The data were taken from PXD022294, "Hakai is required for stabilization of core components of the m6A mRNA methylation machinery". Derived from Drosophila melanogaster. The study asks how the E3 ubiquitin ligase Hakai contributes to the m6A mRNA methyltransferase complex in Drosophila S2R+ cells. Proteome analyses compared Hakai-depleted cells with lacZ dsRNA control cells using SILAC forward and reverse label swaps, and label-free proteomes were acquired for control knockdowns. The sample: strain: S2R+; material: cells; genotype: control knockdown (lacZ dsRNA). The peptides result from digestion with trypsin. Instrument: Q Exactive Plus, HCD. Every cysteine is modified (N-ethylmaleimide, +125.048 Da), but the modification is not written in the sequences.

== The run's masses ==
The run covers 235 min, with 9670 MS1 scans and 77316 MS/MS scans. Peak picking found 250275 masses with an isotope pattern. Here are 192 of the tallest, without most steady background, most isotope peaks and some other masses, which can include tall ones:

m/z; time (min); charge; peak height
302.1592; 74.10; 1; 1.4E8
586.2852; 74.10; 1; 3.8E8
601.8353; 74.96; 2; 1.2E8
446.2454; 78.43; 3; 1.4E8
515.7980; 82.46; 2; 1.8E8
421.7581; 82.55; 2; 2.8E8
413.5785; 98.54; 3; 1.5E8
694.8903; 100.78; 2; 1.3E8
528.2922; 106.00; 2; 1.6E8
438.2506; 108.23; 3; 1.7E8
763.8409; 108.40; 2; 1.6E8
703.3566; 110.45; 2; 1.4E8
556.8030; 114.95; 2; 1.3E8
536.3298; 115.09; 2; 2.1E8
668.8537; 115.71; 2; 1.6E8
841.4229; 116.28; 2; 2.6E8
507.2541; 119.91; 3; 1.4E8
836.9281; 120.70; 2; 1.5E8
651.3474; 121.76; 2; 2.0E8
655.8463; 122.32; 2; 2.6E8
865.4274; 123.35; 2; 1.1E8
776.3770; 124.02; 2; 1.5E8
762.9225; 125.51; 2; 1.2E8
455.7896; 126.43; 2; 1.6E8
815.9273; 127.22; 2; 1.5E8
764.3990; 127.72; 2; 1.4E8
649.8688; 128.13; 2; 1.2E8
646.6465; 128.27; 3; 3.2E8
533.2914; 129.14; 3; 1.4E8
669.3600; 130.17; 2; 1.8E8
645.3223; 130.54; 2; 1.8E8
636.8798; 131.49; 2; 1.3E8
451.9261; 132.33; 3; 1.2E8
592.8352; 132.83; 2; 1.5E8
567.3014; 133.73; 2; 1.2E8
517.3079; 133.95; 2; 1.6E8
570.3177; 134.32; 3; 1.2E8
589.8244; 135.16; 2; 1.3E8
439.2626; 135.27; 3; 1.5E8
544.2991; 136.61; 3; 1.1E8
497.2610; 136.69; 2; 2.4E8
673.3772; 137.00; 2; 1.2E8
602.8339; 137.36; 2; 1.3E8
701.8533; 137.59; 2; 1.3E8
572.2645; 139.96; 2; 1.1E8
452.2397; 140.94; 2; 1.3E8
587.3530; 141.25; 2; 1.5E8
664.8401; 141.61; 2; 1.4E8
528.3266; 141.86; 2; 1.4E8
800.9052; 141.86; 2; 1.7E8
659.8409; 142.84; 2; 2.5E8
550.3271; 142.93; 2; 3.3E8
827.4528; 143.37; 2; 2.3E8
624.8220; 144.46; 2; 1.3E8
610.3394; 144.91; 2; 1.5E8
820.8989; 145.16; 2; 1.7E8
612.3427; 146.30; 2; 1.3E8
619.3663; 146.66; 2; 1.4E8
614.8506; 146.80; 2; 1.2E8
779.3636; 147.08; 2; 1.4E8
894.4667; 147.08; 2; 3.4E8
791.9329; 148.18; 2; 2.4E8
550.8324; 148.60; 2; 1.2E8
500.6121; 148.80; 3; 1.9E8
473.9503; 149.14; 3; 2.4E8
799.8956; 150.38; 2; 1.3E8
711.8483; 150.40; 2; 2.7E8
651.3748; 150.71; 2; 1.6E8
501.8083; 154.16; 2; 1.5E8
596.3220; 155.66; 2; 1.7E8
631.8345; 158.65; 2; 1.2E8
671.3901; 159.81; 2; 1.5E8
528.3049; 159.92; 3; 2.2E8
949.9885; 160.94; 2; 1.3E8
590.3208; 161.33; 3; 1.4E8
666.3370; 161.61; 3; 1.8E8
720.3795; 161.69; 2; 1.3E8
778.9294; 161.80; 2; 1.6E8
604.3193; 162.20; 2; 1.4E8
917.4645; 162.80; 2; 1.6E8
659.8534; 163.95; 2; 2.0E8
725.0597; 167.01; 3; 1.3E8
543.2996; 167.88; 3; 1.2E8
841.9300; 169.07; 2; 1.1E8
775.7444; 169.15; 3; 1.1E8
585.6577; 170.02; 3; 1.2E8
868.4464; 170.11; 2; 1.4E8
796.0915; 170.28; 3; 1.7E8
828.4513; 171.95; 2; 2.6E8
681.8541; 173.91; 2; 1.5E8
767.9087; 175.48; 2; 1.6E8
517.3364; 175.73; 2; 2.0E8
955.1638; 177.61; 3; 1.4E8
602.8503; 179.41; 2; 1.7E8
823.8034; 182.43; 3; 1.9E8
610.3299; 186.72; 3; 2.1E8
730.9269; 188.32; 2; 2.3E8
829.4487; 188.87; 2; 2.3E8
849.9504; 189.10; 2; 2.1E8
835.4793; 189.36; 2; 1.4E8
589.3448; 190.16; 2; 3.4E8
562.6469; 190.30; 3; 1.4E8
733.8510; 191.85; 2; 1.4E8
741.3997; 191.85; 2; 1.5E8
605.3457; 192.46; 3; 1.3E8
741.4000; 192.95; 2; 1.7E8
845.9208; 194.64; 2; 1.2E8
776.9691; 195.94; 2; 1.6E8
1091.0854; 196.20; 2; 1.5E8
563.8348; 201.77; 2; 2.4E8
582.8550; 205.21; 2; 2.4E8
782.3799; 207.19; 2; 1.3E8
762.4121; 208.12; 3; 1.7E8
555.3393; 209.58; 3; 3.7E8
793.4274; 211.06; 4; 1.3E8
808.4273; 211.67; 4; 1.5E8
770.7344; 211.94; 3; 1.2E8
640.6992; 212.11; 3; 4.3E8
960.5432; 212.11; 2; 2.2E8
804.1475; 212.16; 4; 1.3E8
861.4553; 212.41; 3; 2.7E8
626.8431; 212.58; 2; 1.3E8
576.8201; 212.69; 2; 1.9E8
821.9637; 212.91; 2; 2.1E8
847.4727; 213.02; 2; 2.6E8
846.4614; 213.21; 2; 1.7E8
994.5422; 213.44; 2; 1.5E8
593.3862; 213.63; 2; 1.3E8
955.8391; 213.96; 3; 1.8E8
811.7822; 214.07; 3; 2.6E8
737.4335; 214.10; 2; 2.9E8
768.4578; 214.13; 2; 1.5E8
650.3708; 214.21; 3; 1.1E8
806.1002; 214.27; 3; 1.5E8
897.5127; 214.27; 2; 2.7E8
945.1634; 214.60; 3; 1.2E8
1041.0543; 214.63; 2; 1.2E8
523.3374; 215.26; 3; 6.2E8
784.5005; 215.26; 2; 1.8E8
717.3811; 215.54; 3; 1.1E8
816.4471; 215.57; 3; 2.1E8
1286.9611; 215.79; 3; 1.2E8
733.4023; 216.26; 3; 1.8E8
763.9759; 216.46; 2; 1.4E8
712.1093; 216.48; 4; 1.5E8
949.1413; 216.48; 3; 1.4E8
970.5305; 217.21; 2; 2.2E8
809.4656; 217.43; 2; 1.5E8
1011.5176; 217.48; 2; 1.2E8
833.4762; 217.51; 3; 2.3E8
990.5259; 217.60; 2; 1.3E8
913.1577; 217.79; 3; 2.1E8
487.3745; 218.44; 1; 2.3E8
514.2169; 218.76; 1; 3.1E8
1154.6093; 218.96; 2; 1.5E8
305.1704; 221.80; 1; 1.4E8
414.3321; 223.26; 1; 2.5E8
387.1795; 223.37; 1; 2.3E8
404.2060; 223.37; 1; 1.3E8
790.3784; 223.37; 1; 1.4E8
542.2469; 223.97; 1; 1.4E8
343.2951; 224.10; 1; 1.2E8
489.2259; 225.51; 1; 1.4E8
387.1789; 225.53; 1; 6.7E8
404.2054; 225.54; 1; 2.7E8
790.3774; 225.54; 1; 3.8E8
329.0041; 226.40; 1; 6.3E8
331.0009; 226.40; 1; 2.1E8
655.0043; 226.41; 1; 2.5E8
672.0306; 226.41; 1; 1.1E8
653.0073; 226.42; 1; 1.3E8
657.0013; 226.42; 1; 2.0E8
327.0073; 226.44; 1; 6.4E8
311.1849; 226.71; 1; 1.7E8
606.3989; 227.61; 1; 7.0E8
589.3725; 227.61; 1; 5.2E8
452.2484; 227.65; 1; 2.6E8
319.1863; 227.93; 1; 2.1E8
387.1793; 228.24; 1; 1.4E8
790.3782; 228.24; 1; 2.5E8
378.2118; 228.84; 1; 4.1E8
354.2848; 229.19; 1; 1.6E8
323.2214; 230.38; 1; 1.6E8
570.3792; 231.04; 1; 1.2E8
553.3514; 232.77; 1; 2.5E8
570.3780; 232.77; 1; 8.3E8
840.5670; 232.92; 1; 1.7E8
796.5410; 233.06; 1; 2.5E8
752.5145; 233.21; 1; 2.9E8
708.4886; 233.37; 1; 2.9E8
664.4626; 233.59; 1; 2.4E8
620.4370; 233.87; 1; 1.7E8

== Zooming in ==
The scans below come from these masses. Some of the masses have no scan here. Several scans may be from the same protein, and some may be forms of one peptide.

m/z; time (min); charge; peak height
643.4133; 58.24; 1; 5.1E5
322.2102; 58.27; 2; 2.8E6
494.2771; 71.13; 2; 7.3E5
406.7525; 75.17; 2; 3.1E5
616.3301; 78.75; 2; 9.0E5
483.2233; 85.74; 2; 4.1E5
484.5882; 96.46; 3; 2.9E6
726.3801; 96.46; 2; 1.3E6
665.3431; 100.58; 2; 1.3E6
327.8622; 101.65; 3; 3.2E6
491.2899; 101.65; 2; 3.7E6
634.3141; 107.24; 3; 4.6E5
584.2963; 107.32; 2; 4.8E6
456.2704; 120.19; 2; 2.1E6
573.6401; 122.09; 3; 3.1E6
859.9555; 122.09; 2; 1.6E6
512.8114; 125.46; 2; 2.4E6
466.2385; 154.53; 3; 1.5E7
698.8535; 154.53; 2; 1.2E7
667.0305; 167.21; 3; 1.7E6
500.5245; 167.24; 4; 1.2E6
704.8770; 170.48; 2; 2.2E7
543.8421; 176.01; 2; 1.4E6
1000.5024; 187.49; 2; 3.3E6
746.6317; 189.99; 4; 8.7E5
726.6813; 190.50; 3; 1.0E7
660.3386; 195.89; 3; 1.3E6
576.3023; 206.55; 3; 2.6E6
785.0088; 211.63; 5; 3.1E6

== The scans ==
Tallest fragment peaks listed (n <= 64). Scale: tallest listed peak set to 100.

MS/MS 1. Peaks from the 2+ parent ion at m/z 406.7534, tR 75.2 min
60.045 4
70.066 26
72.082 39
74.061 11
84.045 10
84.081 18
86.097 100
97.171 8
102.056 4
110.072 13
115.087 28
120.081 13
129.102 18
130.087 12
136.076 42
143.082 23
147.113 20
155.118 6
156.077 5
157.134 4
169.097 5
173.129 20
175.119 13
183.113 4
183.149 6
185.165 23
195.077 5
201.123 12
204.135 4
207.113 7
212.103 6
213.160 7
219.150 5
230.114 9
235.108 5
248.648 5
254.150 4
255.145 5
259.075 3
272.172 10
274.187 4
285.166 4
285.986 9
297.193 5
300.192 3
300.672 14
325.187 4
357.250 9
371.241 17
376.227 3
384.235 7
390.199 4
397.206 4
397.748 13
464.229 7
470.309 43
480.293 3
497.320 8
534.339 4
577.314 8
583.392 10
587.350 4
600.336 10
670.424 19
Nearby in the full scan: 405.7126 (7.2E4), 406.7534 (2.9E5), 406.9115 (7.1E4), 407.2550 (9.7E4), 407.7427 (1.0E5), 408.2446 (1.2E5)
Shortlist:
#1 AASLVVPR (prob. 0.99)
Source protein: WASH complex subunit homolog 5 (Strump, Q9VUY8)
Interpreted peaks: y1 at 175.119; y2 at 272.172; y3 at 371.241; y4 at 470.309; y5 at 583.392; y6 at 670.424; b2 at 143.082; b3 at 230.114; y2-NH3 at 255.145; b3-H2O at 212.103; b4-H2O at 325.187; a2 at 115.087; precursor-H2O++ at 397.748; int SL-CO at 173.129; int SL-H2O at 183.113; int LV-CO at 185.165; int SL at 201.123; int LV at 213.160; int SLV at 300.192; imm. S at 60.045; imm. P at 70.066; imm. V at 72.082; imm. L/I at 86.097

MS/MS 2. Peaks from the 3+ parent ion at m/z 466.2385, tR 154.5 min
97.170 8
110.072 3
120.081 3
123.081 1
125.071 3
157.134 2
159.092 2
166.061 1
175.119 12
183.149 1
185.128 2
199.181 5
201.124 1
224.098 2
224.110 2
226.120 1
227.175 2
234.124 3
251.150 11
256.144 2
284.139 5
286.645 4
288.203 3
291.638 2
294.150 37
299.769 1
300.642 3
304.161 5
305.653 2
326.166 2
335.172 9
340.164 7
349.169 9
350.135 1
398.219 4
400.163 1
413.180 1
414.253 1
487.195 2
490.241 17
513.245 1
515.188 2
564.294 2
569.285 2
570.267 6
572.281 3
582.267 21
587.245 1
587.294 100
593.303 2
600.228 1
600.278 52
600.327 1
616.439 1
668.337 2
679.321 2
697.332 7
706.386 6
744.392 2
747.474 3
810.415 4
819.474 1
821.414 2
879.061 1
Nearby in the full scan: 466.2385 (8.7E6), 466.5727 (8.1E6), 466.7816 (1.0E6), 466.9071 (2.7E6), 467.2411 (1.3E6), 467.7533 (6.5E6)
Shortlist:
#1 LHFDSPIPWER (prob. 0.99)
Source protein: FI02011p (Dmel\CG7800, Q9VHV3)
Interpreted peaks: y1 at 175.119; y2 at 304.161; y3 at 490.241; y4 at 587.294; y4++ at 294.150; b2 at 251.150; b3 at 398.219; b4 at 513.245; b5 at 600.278; b5++ at 300.642; b6 at 697.332; b6++ at 349.169; b7 at 810.415; y4-H2O at 569.285; y4-NH3 at 570.267; b5-H2O at 582.267; b5-H2O++ at 291.638; b6-H2O at 679.321; b6-H2O++ at 340.164; a5 at 572.281; int PW-CO at 256.144; int PW at 284.139; int FDS at 350.135; int HFD at 400.163; int PWE at 413.180; int HFDS at 487.195; imm. H at 110.072; imm. F at 120.081; imm. W at 159.092

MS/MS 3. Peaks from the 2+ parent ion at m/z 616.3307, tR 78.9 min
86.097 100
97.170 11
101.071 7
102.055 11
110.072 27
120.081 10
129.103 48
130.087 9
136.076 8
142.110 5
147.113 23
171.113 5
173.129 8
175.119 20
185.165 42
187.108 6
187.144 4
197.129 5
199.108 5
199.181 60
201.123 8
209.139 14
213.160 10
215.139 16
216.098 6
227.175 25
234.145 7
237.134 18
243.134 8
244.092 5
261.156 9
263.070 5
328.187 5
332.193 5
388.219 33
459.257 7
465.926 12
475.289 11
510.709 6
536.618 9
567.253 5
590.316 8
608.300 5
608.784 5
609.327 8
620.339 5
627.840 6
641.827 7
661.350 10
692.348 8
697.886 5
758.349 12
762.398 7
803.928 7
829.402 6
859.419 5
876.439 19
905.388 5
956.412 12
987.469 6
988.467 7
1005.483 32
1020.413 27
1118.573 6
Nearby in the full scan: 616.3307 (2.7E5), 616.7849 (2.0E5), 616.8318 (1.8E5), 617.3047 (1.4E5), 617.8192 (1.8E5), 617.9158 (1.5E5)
Shortlist:
#1 LLENTADTLNK (prob. 0.99)
Source protein: WASH complex subunit homolog 5 (Strump, Q9VUY8)
Interpreted peaks: y1 at 147.113; y2 at 261.156; y4 at 475.289; y5 at 590.316; y6 at 661.350; y7 at 762.398; y8 at 876.439; y9 at 1005.483; y10 at 1118.573; b2 at 227.175; y1-H2O at 129.103; y1-NH3 at 130.087; y8-NH3 at 859.419; y9-H2O at 987.469; y9-NH3 at 988.467; a2 at 199.181; imm. L/I at 86.097; imm. E at 102.055

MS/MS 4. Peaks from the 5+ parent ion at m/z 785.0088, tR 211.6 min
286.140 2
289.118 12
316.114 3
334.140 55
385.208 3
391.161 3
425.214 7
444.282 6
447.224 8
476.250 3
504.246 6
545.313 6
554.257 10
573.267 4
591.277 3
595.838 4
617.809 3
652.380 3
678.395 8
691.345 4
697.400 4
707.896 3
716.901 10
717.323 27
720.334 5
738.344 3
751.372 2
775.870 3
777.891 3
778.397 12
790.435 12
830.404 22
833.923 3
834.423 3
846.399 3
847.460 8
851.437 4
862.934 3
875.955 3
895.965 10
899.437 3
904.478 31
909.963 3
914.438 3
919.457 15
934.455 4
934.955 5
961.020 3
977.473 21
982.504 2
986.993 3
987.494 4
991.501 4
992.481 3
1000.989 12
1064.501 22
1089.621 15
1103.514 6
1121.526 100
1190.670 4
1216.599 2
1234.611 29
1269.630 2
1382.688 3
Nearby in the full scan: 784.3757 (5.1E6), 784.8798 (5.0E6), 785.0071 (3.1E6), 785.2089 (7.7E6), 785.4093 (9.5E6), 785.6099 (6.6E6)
Shortlist:
#1 VGIDEAFNLQSLHLEGNYINNFELTPWKPHPSLK (prob. 0.90)
Source protein: FI02011p (Dmel\CG7800, Q9VHV3)
Interpreted peaks: y4 at 444.282; y6 at 678.395; y9 at 1089.621; y9++ at 545.313; y10 at 1190.670; y10++ at 595.838; y11++ at 652.380; y12++ at 716.901; y13++ at 790.435; y14++ at 847.460; y15++ at 904.478; y16++ at 961.020; b4 at 385.208; b8 at 846.399; b15++ at 833.923; b17++ at 919.457; b18++ at 1000.989; y12-H2O++ at 707.896; y15-NH3++ at 895.965; b18-NH3++ at 992.481; int GID at 286.140; int DEA at 316.114; int NFE at 391.161; int NFEL at 504.246; b15++ isotope at 834.423

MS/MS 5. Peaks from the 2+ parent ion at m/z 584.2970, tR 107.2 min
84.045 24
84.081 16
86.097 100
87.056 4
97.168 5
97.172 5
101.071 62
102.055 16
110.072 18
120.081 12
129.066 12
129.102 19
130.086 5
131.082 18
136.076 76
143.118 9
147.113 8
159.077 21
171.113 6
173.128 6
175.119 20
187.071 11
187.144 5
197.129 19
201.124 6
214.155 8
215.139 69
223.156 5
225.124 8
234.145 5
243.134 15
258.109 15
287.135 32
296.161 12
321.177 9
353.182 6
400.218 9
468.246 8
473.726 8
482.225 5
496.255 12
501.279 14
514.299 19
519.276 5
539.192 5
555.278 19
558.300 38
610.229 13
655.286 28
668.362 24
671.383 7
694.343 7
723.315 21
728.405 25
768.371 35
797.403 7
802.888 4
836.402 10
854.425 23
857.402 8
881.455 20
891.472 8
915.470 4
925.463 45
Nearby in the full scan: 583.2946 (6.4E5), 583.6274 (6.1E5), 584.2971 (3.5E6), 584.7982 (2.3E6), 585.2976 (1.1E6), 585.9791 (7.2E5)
Shortlist:
#1 EIAGELSFSSK (prob. 0.99)
Source protein: WASH complex subunit homolog 5 (Strump, Q9VUY8)
Interpreted peaks: y1 at 147.113; y2 at 234.145; y3 at 321.177; y4 at 468.246; y5 at 555.278; y6 at 668.362; y7 at 797.403; y8 at 854.425; y9 at 925.463; b2 at 243.134; y1-H2O at 129.102; y1-NH3 at 130.086; b2-H2O at 225.124; b3-H2O at 296.161; b4-H2O at 353.182; b5-H2O at 482.225; a1 at 102.055; a2 at 215.139; int AGE at 258.109; imm. E-H2O at 84.045; imm. K-NH3 at 84.081; imm. L/I at 86.097; imm. F at 120.081

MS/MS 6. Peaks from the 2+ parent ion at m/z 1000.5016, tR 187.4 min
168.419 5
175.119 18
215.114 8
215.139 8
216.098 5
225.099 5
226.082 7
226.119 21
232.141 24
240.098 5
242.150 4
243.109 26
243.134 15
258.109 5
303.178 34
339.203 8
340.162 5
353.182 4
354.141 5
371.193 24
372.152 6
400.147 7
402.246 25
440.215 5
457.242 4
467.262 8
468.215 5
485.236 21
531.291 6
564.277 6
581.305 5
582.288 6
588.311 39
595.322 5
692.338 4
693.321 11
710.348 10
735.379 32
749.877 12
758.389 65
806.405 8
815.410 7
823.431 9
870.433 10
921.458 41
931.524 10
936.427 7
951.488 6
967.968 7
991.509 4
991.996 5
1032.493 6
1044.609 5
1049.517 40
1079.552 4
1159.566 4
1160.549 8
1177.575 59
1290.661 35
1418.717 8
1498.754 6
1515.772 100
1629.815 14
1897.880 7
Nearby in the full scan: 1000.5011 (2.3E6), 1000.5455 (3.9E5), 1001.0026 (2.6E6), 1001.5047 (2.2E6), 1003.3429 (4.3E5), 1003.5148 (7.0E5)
Shortlist:
#1 IEQNPQLQQWFGEVAGR (prob. 0.99)
Source protein: WASH complex subunit homolog 5 (Strump, Q9VUY8)
Interpreted peaks: y1 at 175.119; y2 at 232.141; y3 at 303.178; y4 at 402.246; y5 at 531.291; y6 at 588.311; y7 at 735.379; y8 at 921.458; y9 at 1049.517; y10 at 1177.575; y11 at 1290.661; y12 at 1418.717; y13 at 1515.772; y13++ at 758.389; y14 at 1629.815; y14++ at 815.410; b2 at 243.134; b3 at 371.193; b4 at 485.236; b5 at 582.288; b6 at 710.348; b7 at 823.431; b8 at 951.488; b9 at 1079.552; y2-NH3 at 215.114; y9-NH3 at 1032.493; y10-H2O at 1159.566; y10-NH3 at 1160.549; y13-NH3 at 1498.754; y13-NH3++ at 749.877; y15-H2O++ at 870.433; b3-H2O at 353.182; b5-H2O at 564.277; b6-H2O at 692.338; b6-NH3 at 693.321; b7-NH3 at 806.405; a2 at 215.139; a4 at 457.242; precursor-NH3++ at 991.996; int PQ at 226.119; int EQ-H2O at 240.098; int QL at 242.150; int QN at 243.109; int EQ at 258.109; int PQL at 339.203; int QNP at 340.162; int EQN-H2O at 354.141; int EQN at 372.152; int PQLQ at 467.262; int PQLQQ at 595.322

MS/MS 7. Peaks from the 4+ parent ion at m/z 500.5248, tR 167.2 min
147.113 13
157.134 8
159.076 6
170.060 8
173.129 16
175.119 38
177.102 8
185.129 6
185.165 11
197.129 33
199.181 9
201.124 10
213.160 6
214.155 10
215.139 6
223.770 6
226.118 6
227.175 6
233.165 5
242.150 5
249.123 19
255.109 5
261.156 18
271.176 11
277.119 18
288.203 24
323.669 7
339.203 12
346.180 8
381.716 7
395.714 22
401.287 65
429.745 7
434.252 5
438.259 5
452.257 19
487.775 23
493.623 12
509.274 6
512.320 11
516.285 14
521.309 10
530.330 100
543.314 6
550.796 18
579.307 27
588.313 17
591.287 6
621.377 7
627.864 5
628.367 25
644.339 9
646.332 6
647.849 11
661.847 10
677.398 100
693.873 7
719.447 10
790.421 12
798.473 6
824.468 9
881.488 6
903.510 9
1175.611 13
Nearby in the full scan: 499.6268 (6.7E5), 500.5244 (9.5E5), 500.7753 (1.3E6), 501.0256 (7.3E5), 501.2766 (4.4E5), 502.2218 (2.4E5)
Shortlist:
#1 KAPHQEVLAGSGFFEILR (prob. 0.99)
Source protein: WASH complex subunit homolog 5 (Strump, Q9VUY8)
Interpreted peaks: y1 at 175.119; y2 at 288.203; y3 at 401.287; y4 at 530.330; y5 at 677.398; y5++ at 339.203; y6 at 824.468; y7 at 881.488; b4 at 434.252; b6++ at 346.180; b7 at 790.421; b7++ at 395.714; b8 at 903.510; b8++ at 452.257; b9++ at 487.775; b10++ at 516.285; b12 at 1175.611; b12++ at 588.313; b13++ at 661.847; y2-NH3 at 271.176; y4-H2O at 512.320; b11-H2O++ at 550.796; b12-H2O++ at 579.307; int LA-CO at 157.134; int LA at 185.129; int VL-CO at 185.165; int IL-CO at 199.181; int VL at 213.160; int IL at 227.175; int LAG at 242.150; int FE-CO at 249.123; int FE at 277.119; int PHQEV at 591.287

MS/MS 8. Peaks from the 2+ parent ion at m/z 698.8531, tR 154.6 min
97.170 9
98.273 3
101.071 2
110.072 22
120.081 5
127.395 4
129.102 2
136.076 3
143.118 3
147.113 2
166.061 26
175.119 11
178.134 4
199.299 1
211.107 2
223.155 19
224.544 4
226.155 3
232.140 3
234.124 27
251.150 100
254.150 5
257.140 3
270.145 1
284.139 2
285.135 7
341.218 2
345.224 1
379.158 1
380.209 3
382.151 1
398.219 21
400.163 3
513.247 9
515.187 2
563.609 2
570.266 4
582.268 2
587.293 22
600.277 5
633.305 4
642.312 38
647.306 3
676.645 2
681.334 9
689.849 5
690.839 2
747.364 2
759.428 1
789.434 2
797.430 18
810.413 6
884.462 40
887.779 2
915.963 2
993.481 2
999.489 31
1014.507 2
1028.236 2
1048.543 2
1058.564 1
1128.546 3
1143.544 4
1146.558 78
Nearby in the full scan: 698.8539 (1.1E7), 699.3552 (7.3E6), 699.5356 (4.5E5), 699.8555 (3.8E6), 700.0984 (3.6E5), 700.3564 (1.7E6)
Same neutral mass as scan 2, at another charge and at about the same time. Recurring here: that scan's b2, b3, b4, b5, b7, y1 and y4.
Shortlist:
#1 LHFDSPIPWER (prob. 0.99)
Source protein: FI02011p (Dmel\CG7800, Q9VHV3)
Interpreted peaks: y1 at 175.119; y4 at 587.293; y6 at 797.430; y7 at 884.462; y8 at 999.489; y9 at 1146.558; y10++ at 642.312; b2 at 251.150; b3 at 398.219; b4 at 513.247; b5 at 600.277; b7 at 810.413; y4-NH3 at 570.266; y9-H2O at 1128.546; y10-H2O++ at 633.305; b3-H2O at 380.209; b5-H2O at 582.268; a2 at 223.155; precursor-H2O++ at 689.849; int HF-CO at 257.140; int PW at 284.139; int HF at 285.135; int HFD at 400.163; imm. H at 110.072; imm. F at 120.081

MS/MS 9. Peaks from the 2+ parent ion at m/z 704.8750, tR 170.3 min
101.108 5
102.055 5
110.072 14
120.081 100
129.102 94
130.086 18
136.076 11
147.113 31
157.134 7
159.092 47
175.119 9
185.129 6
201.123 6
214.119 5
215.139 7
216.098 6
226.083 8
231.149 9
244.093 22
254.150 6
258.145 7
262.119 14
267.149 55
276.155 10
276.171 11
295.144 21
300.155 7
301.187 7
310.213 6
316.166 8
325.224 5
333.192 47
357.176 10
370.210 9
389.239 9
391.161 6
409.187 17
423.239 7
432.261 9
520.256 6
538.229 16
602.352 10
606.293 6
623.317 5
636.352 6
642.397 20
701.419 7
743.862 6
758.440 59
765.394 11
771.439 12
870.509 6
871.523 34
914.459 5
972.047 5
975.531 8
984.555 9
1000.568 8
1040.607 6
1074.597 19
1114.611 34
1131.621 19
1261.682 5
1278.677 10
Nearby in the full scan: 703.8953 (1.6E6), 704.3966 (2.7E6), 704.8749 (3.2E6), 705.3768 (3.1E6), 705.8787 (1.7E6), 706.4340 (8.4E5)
Shortlist:
#1 FFNEIGVNVLEK (prob. 0.99)
Source protein: FI02011p (Dmel\CG7800, Q9VHV3)
Interpreted peaks: y1 at 147.113; y2 at 276.155; y3 at 389.239; y5 at 602.352; y6 at 701.419; y7 at 758.440; y8 at 871.523; y9 at 1000.568; y10 at 1114.611; y11 at 1261.682; b2 at 295.144; b3 at 409.187; b4 at 538.229; y1-H2O at 129.102; y1-NH3 at 130.086; y2-H2O at 258.145; a2 at 267.149; int VN at 214.119; int NE-CO at 216.098; int NE-H2O at 226.083; int NE at 244.093; int FN at 262.119; int EIG at 300.155; int NEI at 357.176; int GVNV at 370.210; int FNE at 391.161; imm. K at 101.108; imm. E at 102.055; imm. F at 120.081
Likely interfering peptide: KFFNVEPLVWK (2+, m/z 703.90): b2 at 276.171; y2 at 333.192; b3 at 423.239; y3 at 432.261; b5 at 636.352; y5 at 642.397; b6 at 765.394; y6 at 771.439; y7 at 870.509; b8 at 975.531; y8 at 984.555; b9 at 1074.597; y9 at 1131.621

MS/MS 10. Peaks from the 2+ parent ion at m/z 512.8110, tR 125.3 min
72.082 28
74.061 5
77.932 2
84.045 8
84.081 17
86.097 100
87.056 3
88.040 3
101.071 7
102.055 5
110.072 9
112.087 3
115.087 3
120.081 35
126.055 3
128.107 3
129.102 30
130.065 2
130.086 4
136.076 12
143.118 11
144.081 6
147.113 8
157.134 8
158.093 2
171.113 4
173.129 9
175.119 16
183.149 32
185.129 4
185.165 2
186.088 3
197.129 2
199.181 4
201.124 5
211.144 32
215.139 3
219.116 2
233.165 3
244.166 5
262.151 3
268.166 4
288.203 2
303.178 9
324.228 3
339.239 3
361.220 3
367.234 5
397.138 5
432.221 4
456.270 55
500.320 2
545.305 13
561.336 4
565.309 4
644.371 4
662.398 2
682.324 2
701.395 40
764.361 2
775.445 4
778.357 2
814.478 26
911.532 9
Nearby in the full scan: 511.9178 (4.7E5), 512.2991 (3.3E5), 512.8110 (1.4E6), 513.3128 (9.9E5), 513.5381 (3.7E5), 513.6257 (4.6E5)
Shortlist:
#1 LPLGVLEQR (prob. 0.99)
Source protein: WASH complex subunit homolog 5 (Strump, Q9VUY8)
Interpreted peaks: y1 at 175.119; y2 at 303.178; y3 at 432.221; y4 at 545.305; y5 at 644.371; y6 at 701.395; y7 at 814.478; y8 at 911.532; y8++ at 456.270; b2 at 211.144; b3 at 324.228; y1-NH3 at 158.093; a2 at 183.149; int LG-CO at 143.118; int LG at 171.113; int PLG at 268.166; int PLGV at 367.234; imm. V at 72.082; imm. E-H2O at 84.045; imm. L/I at 86.097; imm. Q at 101.071; imm. E at 102.055; imm. R-NH3 at 112.087

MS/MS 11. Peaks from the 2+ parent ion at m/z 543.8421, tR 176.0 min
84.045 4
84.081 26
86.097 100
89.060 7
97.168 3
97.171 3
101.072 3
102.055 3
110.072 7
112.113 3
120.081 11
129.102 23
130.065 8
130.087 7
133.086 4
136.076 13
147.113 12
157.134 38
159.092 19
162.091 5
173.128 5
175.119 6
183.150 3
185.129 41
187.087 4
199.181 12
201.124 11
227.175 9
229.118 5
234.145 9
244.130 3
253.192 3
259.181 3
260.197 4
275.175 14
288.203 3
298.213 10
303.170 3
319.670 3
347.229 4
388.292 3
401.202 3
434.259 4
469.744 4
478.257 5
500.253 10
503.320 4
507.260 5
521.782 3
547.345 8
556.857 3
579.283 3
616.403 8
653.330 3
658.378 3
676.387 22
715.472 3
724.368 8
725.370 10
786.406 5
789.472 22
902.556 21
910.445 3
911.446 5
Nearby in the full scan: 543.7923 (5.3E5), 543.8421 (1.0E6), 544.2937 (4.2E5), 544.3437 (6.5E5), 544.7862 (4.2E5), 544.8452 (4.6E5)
Shortlist:
#1 ALLLELSLSK (prob. 0.99)
Source protein: WASH complex subunit homolog 5 (Strump, Q9VUY8)
Interpreted peaks: y1 at 147.113; y2 at 234.145; y3 at 347.229; y4 at 434.259; y5 at 547.345; y6 at 676.387; y7 at 789.472; y8 at 902.556; b2 at 185.129; b3 at 298.213; y1-H2O at 129.102; y1-NH3 at 130.087; y6-H2O at 658.378; a2 at 157.134; int LS-CO at 173.128; int LL-CO at 199.181; int LS at 201.124; int LL at 227.175; imm. E-H2O at 84.045; imm. K-NH3 at 84.081; imm. L/I at 86.097; imm. E at 102.055

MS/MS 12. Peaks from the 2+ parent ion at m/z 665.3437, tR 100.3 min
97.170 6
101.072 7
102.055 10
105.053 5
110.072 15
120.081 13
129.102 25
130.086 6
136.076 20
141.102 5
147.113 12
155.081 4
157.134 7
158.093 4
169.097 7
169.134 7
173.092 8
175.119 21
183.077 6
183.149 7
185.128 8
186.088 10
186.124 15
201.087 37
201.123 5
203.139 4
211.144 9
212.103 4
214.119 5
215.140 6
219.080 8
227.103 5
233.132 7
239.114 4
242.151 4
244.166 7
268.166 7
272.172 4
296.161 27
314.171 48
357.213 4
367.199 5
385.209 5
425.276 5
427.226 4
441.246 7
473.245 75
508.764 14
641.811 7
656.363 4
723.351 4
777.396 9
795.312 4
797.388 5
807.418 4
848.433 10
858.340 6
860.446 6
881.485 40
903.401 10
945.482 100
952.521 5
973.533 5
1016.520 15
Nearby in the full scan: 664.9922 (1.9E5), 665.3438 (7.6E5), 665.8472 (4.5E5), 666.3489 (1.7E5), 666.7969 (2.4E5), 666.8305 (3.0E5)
Shortlist:
#1 EALAPAGM[Oxidation]VGLER (prob. 0.99)
Source protein: WASH complex subunit homolog 5 (Strump, Q9VUY8)
Interpreted peaks: y1 at 175.119; y7 at 777.396; y8 at 848.433; y9 at 945.482; y9++ at 473.245; y10 at 1016.520; y10++ at 508.764; b2 at 201.087; b3 at 314.171; b4 at 385.209; y1-NH3 at 158.093; y9-CH4SO at 881.485; y9-CH4SO++ at 441.246; y10-CH4SO at 952.521; b2-H2O at 183.077; b3-H2O at 296.161; b4-H2O at 367.199; a1 at 102.055; a2 at 173.092; a4 at 357.213; int AP-CO at 141.102; int AL-CO at 157.134; int AP at 169.097; int AL at 185.128

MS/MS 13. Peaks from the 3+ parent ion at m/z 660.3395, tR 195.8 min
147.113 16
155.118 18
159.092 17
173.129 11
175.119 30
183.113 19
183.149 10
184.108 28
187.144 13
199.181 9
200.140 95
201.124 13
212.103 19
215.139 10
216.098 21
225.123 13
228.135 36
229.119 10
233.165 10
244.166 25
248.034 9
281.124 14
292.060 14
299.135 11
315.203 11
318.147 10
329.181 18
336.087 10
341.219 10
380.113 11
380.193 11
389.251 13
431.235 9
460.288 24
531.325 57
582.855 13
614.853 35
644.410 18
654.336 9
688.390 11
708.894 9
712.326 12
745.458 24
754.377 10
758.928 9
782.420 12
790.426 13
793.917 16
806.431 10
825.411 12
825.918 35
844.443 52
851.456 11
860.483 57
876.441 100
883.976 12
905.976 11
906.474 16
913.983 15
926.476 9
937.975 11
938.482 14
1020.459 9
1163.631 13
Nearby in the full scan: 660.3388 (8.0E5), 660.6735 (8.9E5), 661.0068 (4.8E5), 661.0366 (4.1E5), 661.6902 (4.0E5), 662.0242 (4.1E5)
Shortlist:
#1 NLTSDRM[Oxidation]WVDTLAALTR (prob. 0.99)
Source protein: WASH complex subunit homolog 5 (Strump, Q9VUY8)
Interpreted peaks: y1 at 175.119; y3 at 389.251; y4 at 460.288; y5 at 531.325; y6 at 644.410; y7 at 745.458; y8 at 860.483; y14++ at 825.918; y15++ at 876.441; b2 at 228.135; b3 at 329.181; b8 at 1020.459; y14-CH4SO++ at 793.917; y15-CH4SO++ at 844.443; a2 at 200.140; precursor-H2O+++ at 654.336; int LT-CO at 187.144; int LT at 215.139; imm. W at 159.092

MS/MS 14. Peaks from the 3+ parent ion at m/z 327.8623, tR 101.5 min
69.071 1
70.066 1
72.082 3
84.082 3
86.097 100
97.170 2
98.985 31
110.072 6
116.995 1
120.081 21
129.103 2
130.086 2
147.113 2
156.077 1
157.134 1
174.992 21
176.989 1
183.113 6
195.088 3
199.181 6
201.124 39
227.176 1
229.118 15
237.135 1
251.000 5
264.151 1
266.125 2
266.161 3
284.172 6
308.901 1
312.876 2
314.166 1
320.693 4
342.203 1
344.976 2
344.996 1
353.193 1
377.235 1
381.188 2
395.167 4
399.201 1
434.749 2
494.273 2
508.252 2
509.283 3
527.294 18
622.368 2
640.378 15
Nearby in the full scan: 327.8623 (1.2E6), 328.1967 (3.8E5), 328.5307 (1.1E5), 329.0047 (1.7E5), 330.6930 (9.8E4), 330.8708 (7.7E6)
Shortlist:
#1 LDILGSVHK (prob. 0.99)
Source protein: FI02011p (Dmel\CG7800, Q9VHV3)
Interpreted peaks: y1 at 147.113; y2 at 284.172; y5 at 527.294; y5++ at 264.151; y6 at 640.378; y6++ at 320.693; y7++ at 377.235; y8++ at 434.749; b2 at 229.118; b3 at 342.203; y1-H2O at 129.103; y1-NH3 at 130.086; y2-H2O at 266.161; y5-H2O at 509.283; y6-H2O at 622.368; a2 at 201.124; int IL-CO at 199.181; int IL at 227.176; int VH at 237.135; int GSVH at 381.188; imm. V at 72.082; imm. K-NH3 at 84.082; imm. L/I at 86.097; imm. H at 110.072

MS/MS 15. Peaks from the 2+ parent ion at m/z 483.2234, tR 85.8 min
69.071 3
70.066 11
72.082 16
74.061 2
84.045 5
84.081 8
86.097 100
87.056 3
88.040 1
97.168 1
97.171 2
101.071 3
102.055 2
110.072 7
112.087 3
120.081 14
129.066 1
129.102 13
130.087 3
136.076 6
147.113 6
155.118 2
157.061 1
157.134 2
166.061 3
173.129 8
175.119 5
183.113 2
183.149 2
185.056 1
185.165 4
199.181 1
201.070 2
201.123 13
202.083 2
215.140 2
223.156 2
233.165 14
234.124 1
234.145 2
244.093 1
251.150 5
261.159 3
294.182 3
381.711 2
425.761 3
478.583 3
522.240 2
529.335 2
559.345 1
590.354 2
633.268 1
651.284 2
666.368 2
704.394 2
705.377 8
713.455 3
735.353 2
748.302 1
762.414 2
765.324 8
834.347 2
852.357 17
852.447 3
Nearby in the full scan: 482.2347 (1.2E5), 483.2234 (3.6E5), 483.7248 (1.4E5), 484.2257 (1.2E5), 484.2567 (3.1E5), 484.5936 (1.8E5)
Shortlist:
#1 LSNECFK (prob. 0.99)
Source protein: FI02011p (Dmel\CG7800, Q9VHV3)
Interpreted peaks: y1 at 147.113; y2 at 294.182; y3 at 522.240; y4 at 651.284; y5 at 765.324; y6 at 852.357; b2 at 201.123; y1-H2O at 129.102; y1-NH3 at 130.087; y4-H2O at 633.268; y5-NH3 at 748.302; y6-H2O at 834.347; b2-H2O at 183.113; a2 at 173.129; int SN at 202.083; int NE at 244.093; imm. E-H2O at 84.045; imm. K-NH3 at 84.081; imm. L/I at 86.097; imm. N at 87.056; imm. E at 102.055; imm. F at 120.081

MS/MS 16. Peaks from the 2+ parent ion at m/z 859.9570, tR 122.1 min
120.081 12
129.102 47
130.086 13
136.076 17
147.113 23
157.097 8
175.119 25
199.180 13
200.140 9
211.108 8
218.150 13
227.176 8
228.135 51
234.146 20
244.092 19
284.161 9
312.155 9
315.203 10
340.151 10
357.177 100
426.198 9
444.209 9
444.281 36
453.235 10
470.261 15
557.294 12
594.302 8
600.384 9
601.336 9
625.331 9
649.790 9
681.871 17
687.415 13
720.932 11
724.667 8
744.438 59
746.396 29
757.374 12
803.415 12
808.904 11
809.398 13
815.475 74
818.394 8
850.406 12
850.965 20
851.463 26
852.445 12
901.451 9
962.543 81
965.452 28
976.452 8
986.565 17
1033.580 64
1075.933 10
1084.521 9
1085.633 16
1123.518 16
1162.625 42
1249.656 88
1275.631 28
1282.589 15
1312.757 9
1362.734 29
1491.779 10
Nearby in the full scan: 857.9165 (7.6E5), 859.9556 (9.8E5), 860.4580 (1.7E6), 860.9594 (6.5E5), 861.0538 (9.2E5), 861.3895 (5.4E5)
Shortlist:
#1 LNELSEAFAGSRPLSK (prob. 0.99)
Source protein: WASH complex subunit homolog 5 (Strump, Q9VUY8)
Interpreted peaks: y1 at 147.113; y2 at 234.146; y4 at 444.281; y5 at 600.384; y6 at 687.415; y7 at 744.438; y8 at 815.475; y9 at 962.543; y10 at 1033.580; y11 at 1162.625; y12 at 1249.656; y12++ at 625.331; y13 at 1362.734; y13++ at 681.871; y14 at 1491.779; y14++ at 746.396; y15++ at 803.415; b2 at 228.135; b3 at 357.177; b4 at 470.261; b5 at 557.294; b7 at 757.374; b12 at 1275.631; y1-H2O at 129.102; y1-NH3 at 130.086; b2-NH3 at 211.108; b3-NH3 at 340.151; b4-NH3 at 453.235; a2 at 200.140; int NE at 244.092; int NELS at 444.209; imm. F at 120.081

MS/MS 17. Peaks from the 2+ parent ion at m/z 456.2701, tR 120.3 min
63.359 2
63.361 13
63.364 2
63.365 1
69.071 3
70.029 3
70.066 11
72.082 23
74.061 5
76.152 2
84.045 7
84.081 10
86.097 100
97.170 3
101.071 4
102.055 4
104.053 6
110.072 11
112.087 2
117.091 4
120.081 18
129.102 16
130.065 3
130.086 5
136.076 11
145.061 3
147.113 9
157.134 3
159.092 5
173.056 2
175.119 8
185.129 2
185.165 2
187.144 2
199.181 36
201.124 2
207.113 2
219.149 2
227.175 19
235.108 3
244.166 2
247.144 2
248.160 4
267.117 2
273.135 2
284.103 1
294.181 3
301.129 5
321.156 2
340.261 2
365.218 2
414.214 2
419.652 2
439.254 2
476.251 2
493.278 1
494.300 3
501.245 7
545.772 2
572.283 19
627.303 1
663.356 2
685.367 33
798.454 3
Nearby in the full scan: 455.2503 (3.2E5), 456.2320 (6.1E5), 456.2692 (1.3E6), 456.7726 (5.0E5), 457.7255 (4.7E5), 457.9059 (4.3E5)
Shortlist:
#1 LLIAYYR (prob. 0.98)
Source protein: WASH complex subunit homolog 5 (Strump, Q9VUY8)
Interpreted peaks: y1 at 175.119; y3 at 501.245; y4 at 572.283; y5 at 685.367; y6 at 798.454; b2 at 227.175; b3 at 340.261; y2-NH3 at 321.156; a2 at 199.181; int IA-CO at 157.134; int IA at 185.129; int AY-CO at 207.113; int AY at 235.108; imm. L/I at 86.097; imm. R-NH3 at 112.087; imm. Y at 136.076

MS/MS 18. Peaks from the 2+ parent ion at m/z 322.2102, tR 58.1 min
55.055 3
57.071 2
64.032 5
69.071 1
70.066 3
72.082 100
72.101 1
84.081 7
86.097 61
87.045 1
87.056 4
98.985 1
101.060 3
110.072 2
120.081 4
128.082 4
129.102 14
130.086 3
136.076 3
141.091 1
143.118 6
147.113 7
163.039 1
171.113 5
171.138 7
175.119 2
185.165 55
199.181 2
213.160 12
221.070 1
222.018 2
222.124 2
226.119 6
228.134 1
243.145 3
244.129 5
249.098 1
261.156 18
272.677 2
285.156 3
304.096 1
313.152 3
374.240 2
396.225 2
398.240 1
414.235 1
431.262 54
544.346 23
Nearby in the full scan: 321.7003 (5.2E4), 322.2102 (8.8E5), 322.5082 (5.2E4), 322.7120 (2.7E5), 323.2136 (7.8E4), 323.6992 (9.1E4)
Shortlist:
#1 VLGLGGK (prob. 0.85)
Source protein: WASH complex subunit homolog 5 (Strump, Q9VUY8)
Interpreted peaks: y1 at 147.113; y3 at 261.156; y4 at 374.240; y5 at 431.262; y6 at 544.346; y6++ at 272.677; b2 at 213.160; y1-H2O at 129.102; y1-NH3 at 130.086; y3-H2O at 243.145; y3-NH3 at 244.129; y5-NH3 at 414.235; a2 at 185.165; int LG-CO at 143.118; int LG at 171.113; int GLG at 228.134; int GLGG at 285.156; imm. V at 72.082; imm. K-NH3 at 84.081; imm. L/I at 86.097

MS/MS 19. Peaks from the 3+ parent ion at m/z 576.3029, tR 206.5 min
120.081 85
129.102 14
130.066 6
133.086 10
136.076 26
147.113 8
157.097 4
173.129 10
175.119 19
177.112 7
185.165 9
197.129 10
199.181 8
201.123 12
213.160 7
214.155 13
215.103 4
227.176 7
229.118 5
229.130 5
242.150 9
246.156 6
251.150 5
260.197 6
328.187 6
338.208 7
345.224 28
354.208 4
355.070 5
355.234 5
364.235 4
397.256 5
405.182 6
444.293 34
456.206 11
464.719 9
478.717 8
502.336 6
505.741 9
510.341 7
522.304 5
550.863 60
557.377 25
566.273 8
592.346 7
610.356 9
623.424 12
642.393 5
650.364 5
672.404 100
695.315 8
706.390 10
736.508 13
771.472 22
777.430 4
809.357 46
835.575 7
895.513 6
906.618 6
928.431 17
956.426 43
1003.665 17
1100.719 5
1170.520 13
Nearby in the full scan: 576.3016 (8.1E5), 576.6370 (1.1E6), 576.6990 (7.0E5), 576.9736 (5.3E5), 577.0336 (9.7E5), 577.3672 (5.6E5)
Shortlist:
#1 FRFDENFVDLVVAR (prob. 0.99)
Source protein: WASH complex subunit homolog 5 (Strump, Q9VUY8)
Interpreted peaks: y1 at 175.119; y2 at 246.156; y3 at 345.224; y4 at 444.293; y5 at 557.377; y6 at 672.404; y7 at 771.472; b4 at 566.273; b5 at 695.315; b6 at 809.357; b6++ at 405.182; b7 at 956.426; b7++ at 478.717; b9 at 1170.520; y2-NH3 at 229.130; a7 at 928.431; int LV-CO at 185.165; int DL-CO at 201.123; int LV at 213.160; int VD at 215.103; int DL at 229.118; int VDL at 328.187; imm. F at 120.081
Likely interfering peptide: QLLVSSPPAVLILHLK (3+, m/z 576.70): y1 at 147.113; b2 at 242.150; y2 at 260.197; b3 at 355.234; y3 at 397.256; y4 at 510.341; y5 at 623.424; y6 at 736.508; y7 at 835.575; y8 at 906.618; y9 at 1003.665; y10 at 1100.719

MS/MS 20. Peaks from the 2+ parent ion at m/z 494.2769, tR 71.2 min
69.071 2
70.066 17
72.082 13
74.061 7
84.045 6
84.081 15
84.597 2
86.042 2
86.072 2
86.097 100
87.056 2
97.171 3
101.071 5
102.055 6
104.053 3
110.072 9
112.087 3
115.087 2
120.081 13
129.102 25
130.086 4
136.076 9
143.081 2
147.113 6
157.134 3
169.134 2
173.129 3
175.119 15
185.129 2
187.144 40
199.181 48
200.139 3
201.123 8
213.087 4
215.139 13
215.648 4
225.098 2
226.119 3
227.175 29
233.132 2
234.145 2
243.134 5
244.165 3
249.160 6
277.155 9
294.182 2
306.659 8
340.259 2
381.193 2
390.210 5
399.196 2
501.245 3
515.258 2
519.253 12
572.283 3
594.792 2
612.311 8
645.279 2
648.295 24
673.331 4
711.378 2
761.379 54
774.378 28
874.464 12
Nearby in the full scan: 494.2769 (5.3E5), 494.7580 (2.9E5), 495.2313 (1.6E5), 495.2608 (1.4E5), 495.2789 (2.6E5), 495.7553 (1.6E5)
Shortlist:
#1 ILLEESQR (prob. 0.99)
Source protein: WASH complex subunit homolog 5 (Strump, Q9VUY8)
Interpreted peaks: y1 at 175.119; y3 at 390.210; y4 at 519.253; y5 at 648.295; y6 at 761.379; y6++ at 381.193; y7 at 874.464; b2 at 227.175; b3 at 340.259; y4-H2O at 501.245; a2 at 199.181; int LE-CO at 215.139; int LE at 243.134; imm. E-H2O at 84.045; imm. L/I at 86.097; imm. Q at 101.071; imm. E at 102.055; imm. R-NH3 at 112.087

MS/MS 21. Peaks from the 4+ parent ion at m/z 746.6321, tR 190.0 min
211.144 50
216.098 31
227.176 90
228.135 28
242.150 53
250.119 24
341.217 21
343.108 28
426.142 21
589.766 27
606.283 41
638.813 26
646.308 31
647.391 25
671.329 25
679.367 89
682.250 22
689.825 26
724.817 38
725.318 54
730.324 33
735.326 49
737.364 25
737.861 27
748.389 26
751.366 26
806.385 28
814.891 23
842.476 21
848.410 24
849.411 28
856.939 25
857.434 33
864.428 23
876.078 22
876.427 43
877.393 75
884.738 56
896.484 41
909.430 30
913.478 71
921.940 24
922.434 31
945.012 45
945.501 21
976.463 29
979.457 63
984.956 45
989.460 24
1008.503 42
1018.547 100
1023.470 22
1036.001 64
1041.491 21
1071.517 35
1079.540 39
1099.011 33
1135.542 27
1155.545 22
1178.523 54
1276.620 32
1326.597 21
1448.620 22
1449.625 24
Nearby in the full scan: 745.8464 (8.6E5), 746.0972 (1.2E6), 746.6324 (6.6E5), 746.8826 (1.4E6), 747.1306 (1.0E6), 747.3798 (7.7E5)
Shortlist:
#1 LIIQVM[Oxidation]QALDDVQEYHNLHSNM[Oxidation]LVK (prob. 0.90)
Source protein: WASH complex subunit homolog 5 (Strump, Q9VUY8)
Interpreted peaks: y13++ at 814.891; y14++ at 864.428; y15++ at 921.940; y16++ at 979.457; y17++ at 1036.001; y18++ at 1071.517; y19++ at 1135.542; y20+++ at 806.385; b2 at 227.176; b7 at 842.476; b8-NH3 at 896.484; y15++ isotope at 922.434

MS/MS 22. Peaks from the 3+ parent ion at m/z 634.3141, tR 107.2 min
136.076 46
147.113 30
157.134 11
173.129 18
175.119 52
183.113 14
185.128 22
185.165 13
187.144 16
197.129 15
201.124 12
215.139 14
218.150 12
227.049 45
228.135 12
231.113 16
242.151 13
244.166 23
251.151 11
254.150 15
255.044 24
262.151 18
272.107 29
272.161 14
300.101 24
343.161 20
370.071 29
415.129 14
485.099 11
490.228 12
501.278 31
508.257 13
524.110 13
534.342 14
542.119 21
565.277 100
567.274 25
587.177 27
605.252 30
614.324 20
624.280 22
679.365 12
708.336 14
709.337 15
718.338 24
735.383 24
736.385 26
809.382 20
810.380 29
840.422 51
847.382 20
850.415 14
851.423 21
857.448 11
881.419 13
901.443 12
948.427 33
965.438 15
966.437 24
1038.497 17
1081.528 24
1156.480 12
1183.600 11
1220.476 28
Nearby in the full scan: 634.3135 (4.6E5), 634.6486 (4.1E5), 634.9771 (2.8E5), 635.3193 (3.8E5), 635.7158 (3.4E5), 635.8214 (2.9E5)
Shortlist:
#1 RIEQSPELTELDDEAR (prob. 0.99)
Source protein: WASH complex subunit homolog 5 (Strump, Q9VUY8)
Interpreted peaks: y1 at 175.119; y4 at 490.228; y5 at 605.252; y6 at 718.338; y7 at 847.382; y8 at 948.427; b5 at 614.324; b7 at 840.422; b10 at 1183.600

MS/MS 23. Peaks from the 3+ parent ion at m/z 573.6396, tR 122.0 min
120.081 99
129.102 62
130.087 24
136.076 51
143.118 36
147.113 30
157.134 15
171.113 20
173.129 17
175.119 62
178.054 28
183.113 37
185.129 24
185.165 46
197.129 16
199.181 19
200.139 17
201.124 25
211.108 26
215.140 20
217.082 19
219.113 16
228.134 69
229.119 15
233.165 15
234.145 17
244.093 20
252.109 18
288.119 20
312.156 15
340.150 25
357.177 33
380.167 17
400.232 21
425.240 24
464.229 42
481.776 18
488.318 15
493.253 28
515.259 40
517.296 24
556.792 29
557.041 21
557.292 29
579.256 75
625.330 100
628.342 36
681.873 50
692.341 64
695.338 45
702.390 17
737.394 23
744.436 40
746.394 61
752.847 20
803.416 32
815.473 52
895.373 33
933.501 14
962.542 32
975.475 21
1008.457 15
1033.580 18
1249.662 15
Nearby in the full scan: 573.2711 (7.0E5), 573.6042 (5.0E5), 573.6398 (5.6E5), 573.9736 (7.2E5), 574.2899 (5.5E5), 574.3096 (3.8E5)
Same neutral mass as scan 16, in a different charge state and at about the same time. Recurring here: scan 16's y8, y9, y10, y12, y12++, y13++, y14++ and y15++.
Shortlist:
#1 LNELSEAFAGSRPLSK (prob. 0.99)
Source protein: WASH complex subunit homolog 5 (Strump, Q9VUY8)
Interpreted peaks: y1 at 147.113; y2 at 234.145; y7 at 744.436; y8 at 815.473; y9 at 962.542; y9++ at 481.776; y10 at 1033.580; y10++ at 517.296; y12 at 1249.662; y12++ at 625.330; y13++ at 681.873; y14++ at 746.394; y15++ at 803.416; b2 at 228.134; b3 at 357.177; b5 at 557.292; b9 at 975.475; y1-H2O at 129.102; y1-NH3 at 130.087; y14-H2O++ at 737.394; b2-NH3 at 211.108; b3-NH3 at 340.150; a2 at 200.139; int LS-CO at 173.129; int LS-H2O at 183.113; int LS at 201.124; int SE at 217.082; int AF at 219.113; int NE at 244.093; int SEA at 288.119; imm. F at 120.081

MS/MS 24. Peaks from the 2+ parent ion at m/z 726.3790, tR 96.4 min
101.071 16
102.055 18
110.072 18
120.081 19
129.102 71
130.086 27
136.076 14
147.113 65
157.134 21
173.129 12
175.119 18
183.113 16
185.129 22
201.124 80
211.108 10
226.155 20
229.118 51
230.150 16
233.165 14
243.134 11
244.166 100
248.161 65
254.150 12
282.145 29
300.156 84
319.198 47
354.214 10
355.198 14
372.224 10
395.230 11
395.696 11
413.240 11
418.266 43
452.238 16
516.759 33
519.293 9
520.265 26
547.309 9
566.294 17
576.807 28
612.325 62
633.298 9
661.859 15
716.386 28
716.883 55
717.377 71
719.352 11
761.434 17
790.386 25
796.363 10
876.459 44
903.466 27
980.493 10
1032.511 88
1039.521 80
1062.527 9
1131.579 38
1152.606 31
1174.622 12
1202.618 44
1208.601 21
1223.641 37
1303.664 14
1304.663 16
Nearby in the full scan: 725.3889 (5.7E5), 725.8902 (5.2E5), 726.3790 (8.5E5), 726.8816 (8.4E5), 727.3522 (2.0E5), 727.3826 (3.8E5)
Shortlist:
#1 EVALYDNKFQPK (prob. 0.99)
Source protein: FI02011p (Dmel\CG7800, Q9VHV3)
Interpreted peaks: y1 at 147.113; y2 at 244.166; y3 at 372.224; y4 at 519.293; y6 at 761.434; y7 at 876.459; y8 at 1039.521; y8++ at 520.265; y9 at 1152.606; y9++ at 576.807; y10 at 1223.641; y10++ at 612.325; y11++ at 661.859; b2 at 229.118; b3 at 300.156; b4 at 413.240; b10 at 1208.601; y1-H2O at 129.102; y1-NH3 at 130.086; y2-H2O at 226.155; y3-H2O at 354.214; y3-NH3 at 355.198; b2-H2O at 211.108; b3-H2O at 282.145; b4-H2O at 395.230; b9-H2O at 1062.527; a1 at 102.055; a2 at 201.124; precursor-H2O++ at 717.377; int AL-CO at 157.134; int AL at 185.129; imm. Q at 101.071; imm. F at 120.081; imm. Y at 136.076

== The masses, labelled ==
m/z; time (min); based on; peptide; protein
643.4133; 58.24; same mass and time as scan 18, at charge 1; VLGLGGK; Strump
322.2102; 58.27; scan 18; VLGLGGK; Strump
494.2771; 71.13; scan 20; ILLEESQR; Strump
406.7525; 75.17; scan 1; AASLVVPR; Strump
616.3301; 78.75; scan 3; LLENTADTLNK; Strump
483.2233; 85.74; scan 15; LSNECFK; FI02011p (Q9VHV3)
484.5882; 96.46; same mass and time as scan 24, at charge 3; EVALYDNKFQPK; FI02011p (Q9VHV3)
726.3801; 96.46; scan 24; EVALYDNKFQPK; FI02011p (Q9VHV3)
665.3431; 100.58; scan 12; EALAPAGM[Oxidation]VGLER; Strump
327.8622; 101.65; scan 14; LDILGSVHK; FI02011p (Q9VHV3)
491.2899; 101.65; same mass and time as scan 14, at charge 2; LDILGSVHK; FI02011p (Q9VHV3)
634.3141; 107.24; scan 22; RIEQSPELTELDDEAR; Strump
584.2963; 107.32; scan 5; EIAGELSFSSK; Strump
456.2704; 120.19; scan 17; LLIAYYR; Strump
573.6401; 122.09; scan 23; LNELSEAFAGSRPLSK; Strump
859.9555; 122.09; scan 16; LNELSEAFAGSRPLSK; Strump
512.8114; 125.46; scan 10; LPLGVLEQR; Strump
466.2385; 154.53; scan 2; LHFDSPIPWER; FI02011p (Q9VHV3)
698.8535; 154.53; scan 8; LHFDSPIPWER; FI02011p (Q9VHV3)
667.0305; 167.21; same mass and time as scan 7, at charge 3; KAPHQEVLAGSGFFEILR; Strump
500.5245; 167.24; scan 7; KAPHQEVLAGSGFFEILR; Strump
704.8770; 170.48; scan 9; FFNEIGVNVLEK; FI02011p (Q9VHV3)
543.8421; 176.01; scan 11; ALLLELSLSK; Strump
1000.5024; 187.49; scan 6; IEQNPQLQQWFGEVAGR; Strump
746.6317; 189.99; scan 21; LIIQVM[Oxidation]QALDDVQEYHNLHSNM[Oxidation]LVK; Strump
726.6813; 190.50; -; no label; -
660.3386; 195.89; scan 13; NLTSDRM[Oxidation]WVDTLAALTR; Strump
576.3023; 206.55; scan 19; FRFDENFVDLVVAR; Strump
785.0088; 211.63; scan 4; VGIDEAFNLQSLHLEGNYINNFELTPWKPHPSLK; FI02011p (Q9VHV3)

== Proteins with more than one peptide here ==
- Scans 1, 3, 5, 6, 7, 10, 11, 12, 13, 16, 17, 18, 19, 20, 21, 22 and 23: 16 peptides of WASH complex subunit homolog 5 (Strump, Q9VUY8). These scans cover residues 69-84, 163-169, 205-211, 217-224, 233-246, 470-502, 517-541, 793-800, 876-906, 926-942, 992-1002, 1007-1027 and 1166-1174 of its 1191 residues.
- Scans 2, 4, 8, 9, 14, 15 and 24: 6 peptides of FI02011p (Dmel\CG7800, Q9VHV3). These scans cover residues 126-132, 241-249, 336-346, 363-408 and 416-427 of its 533 residues.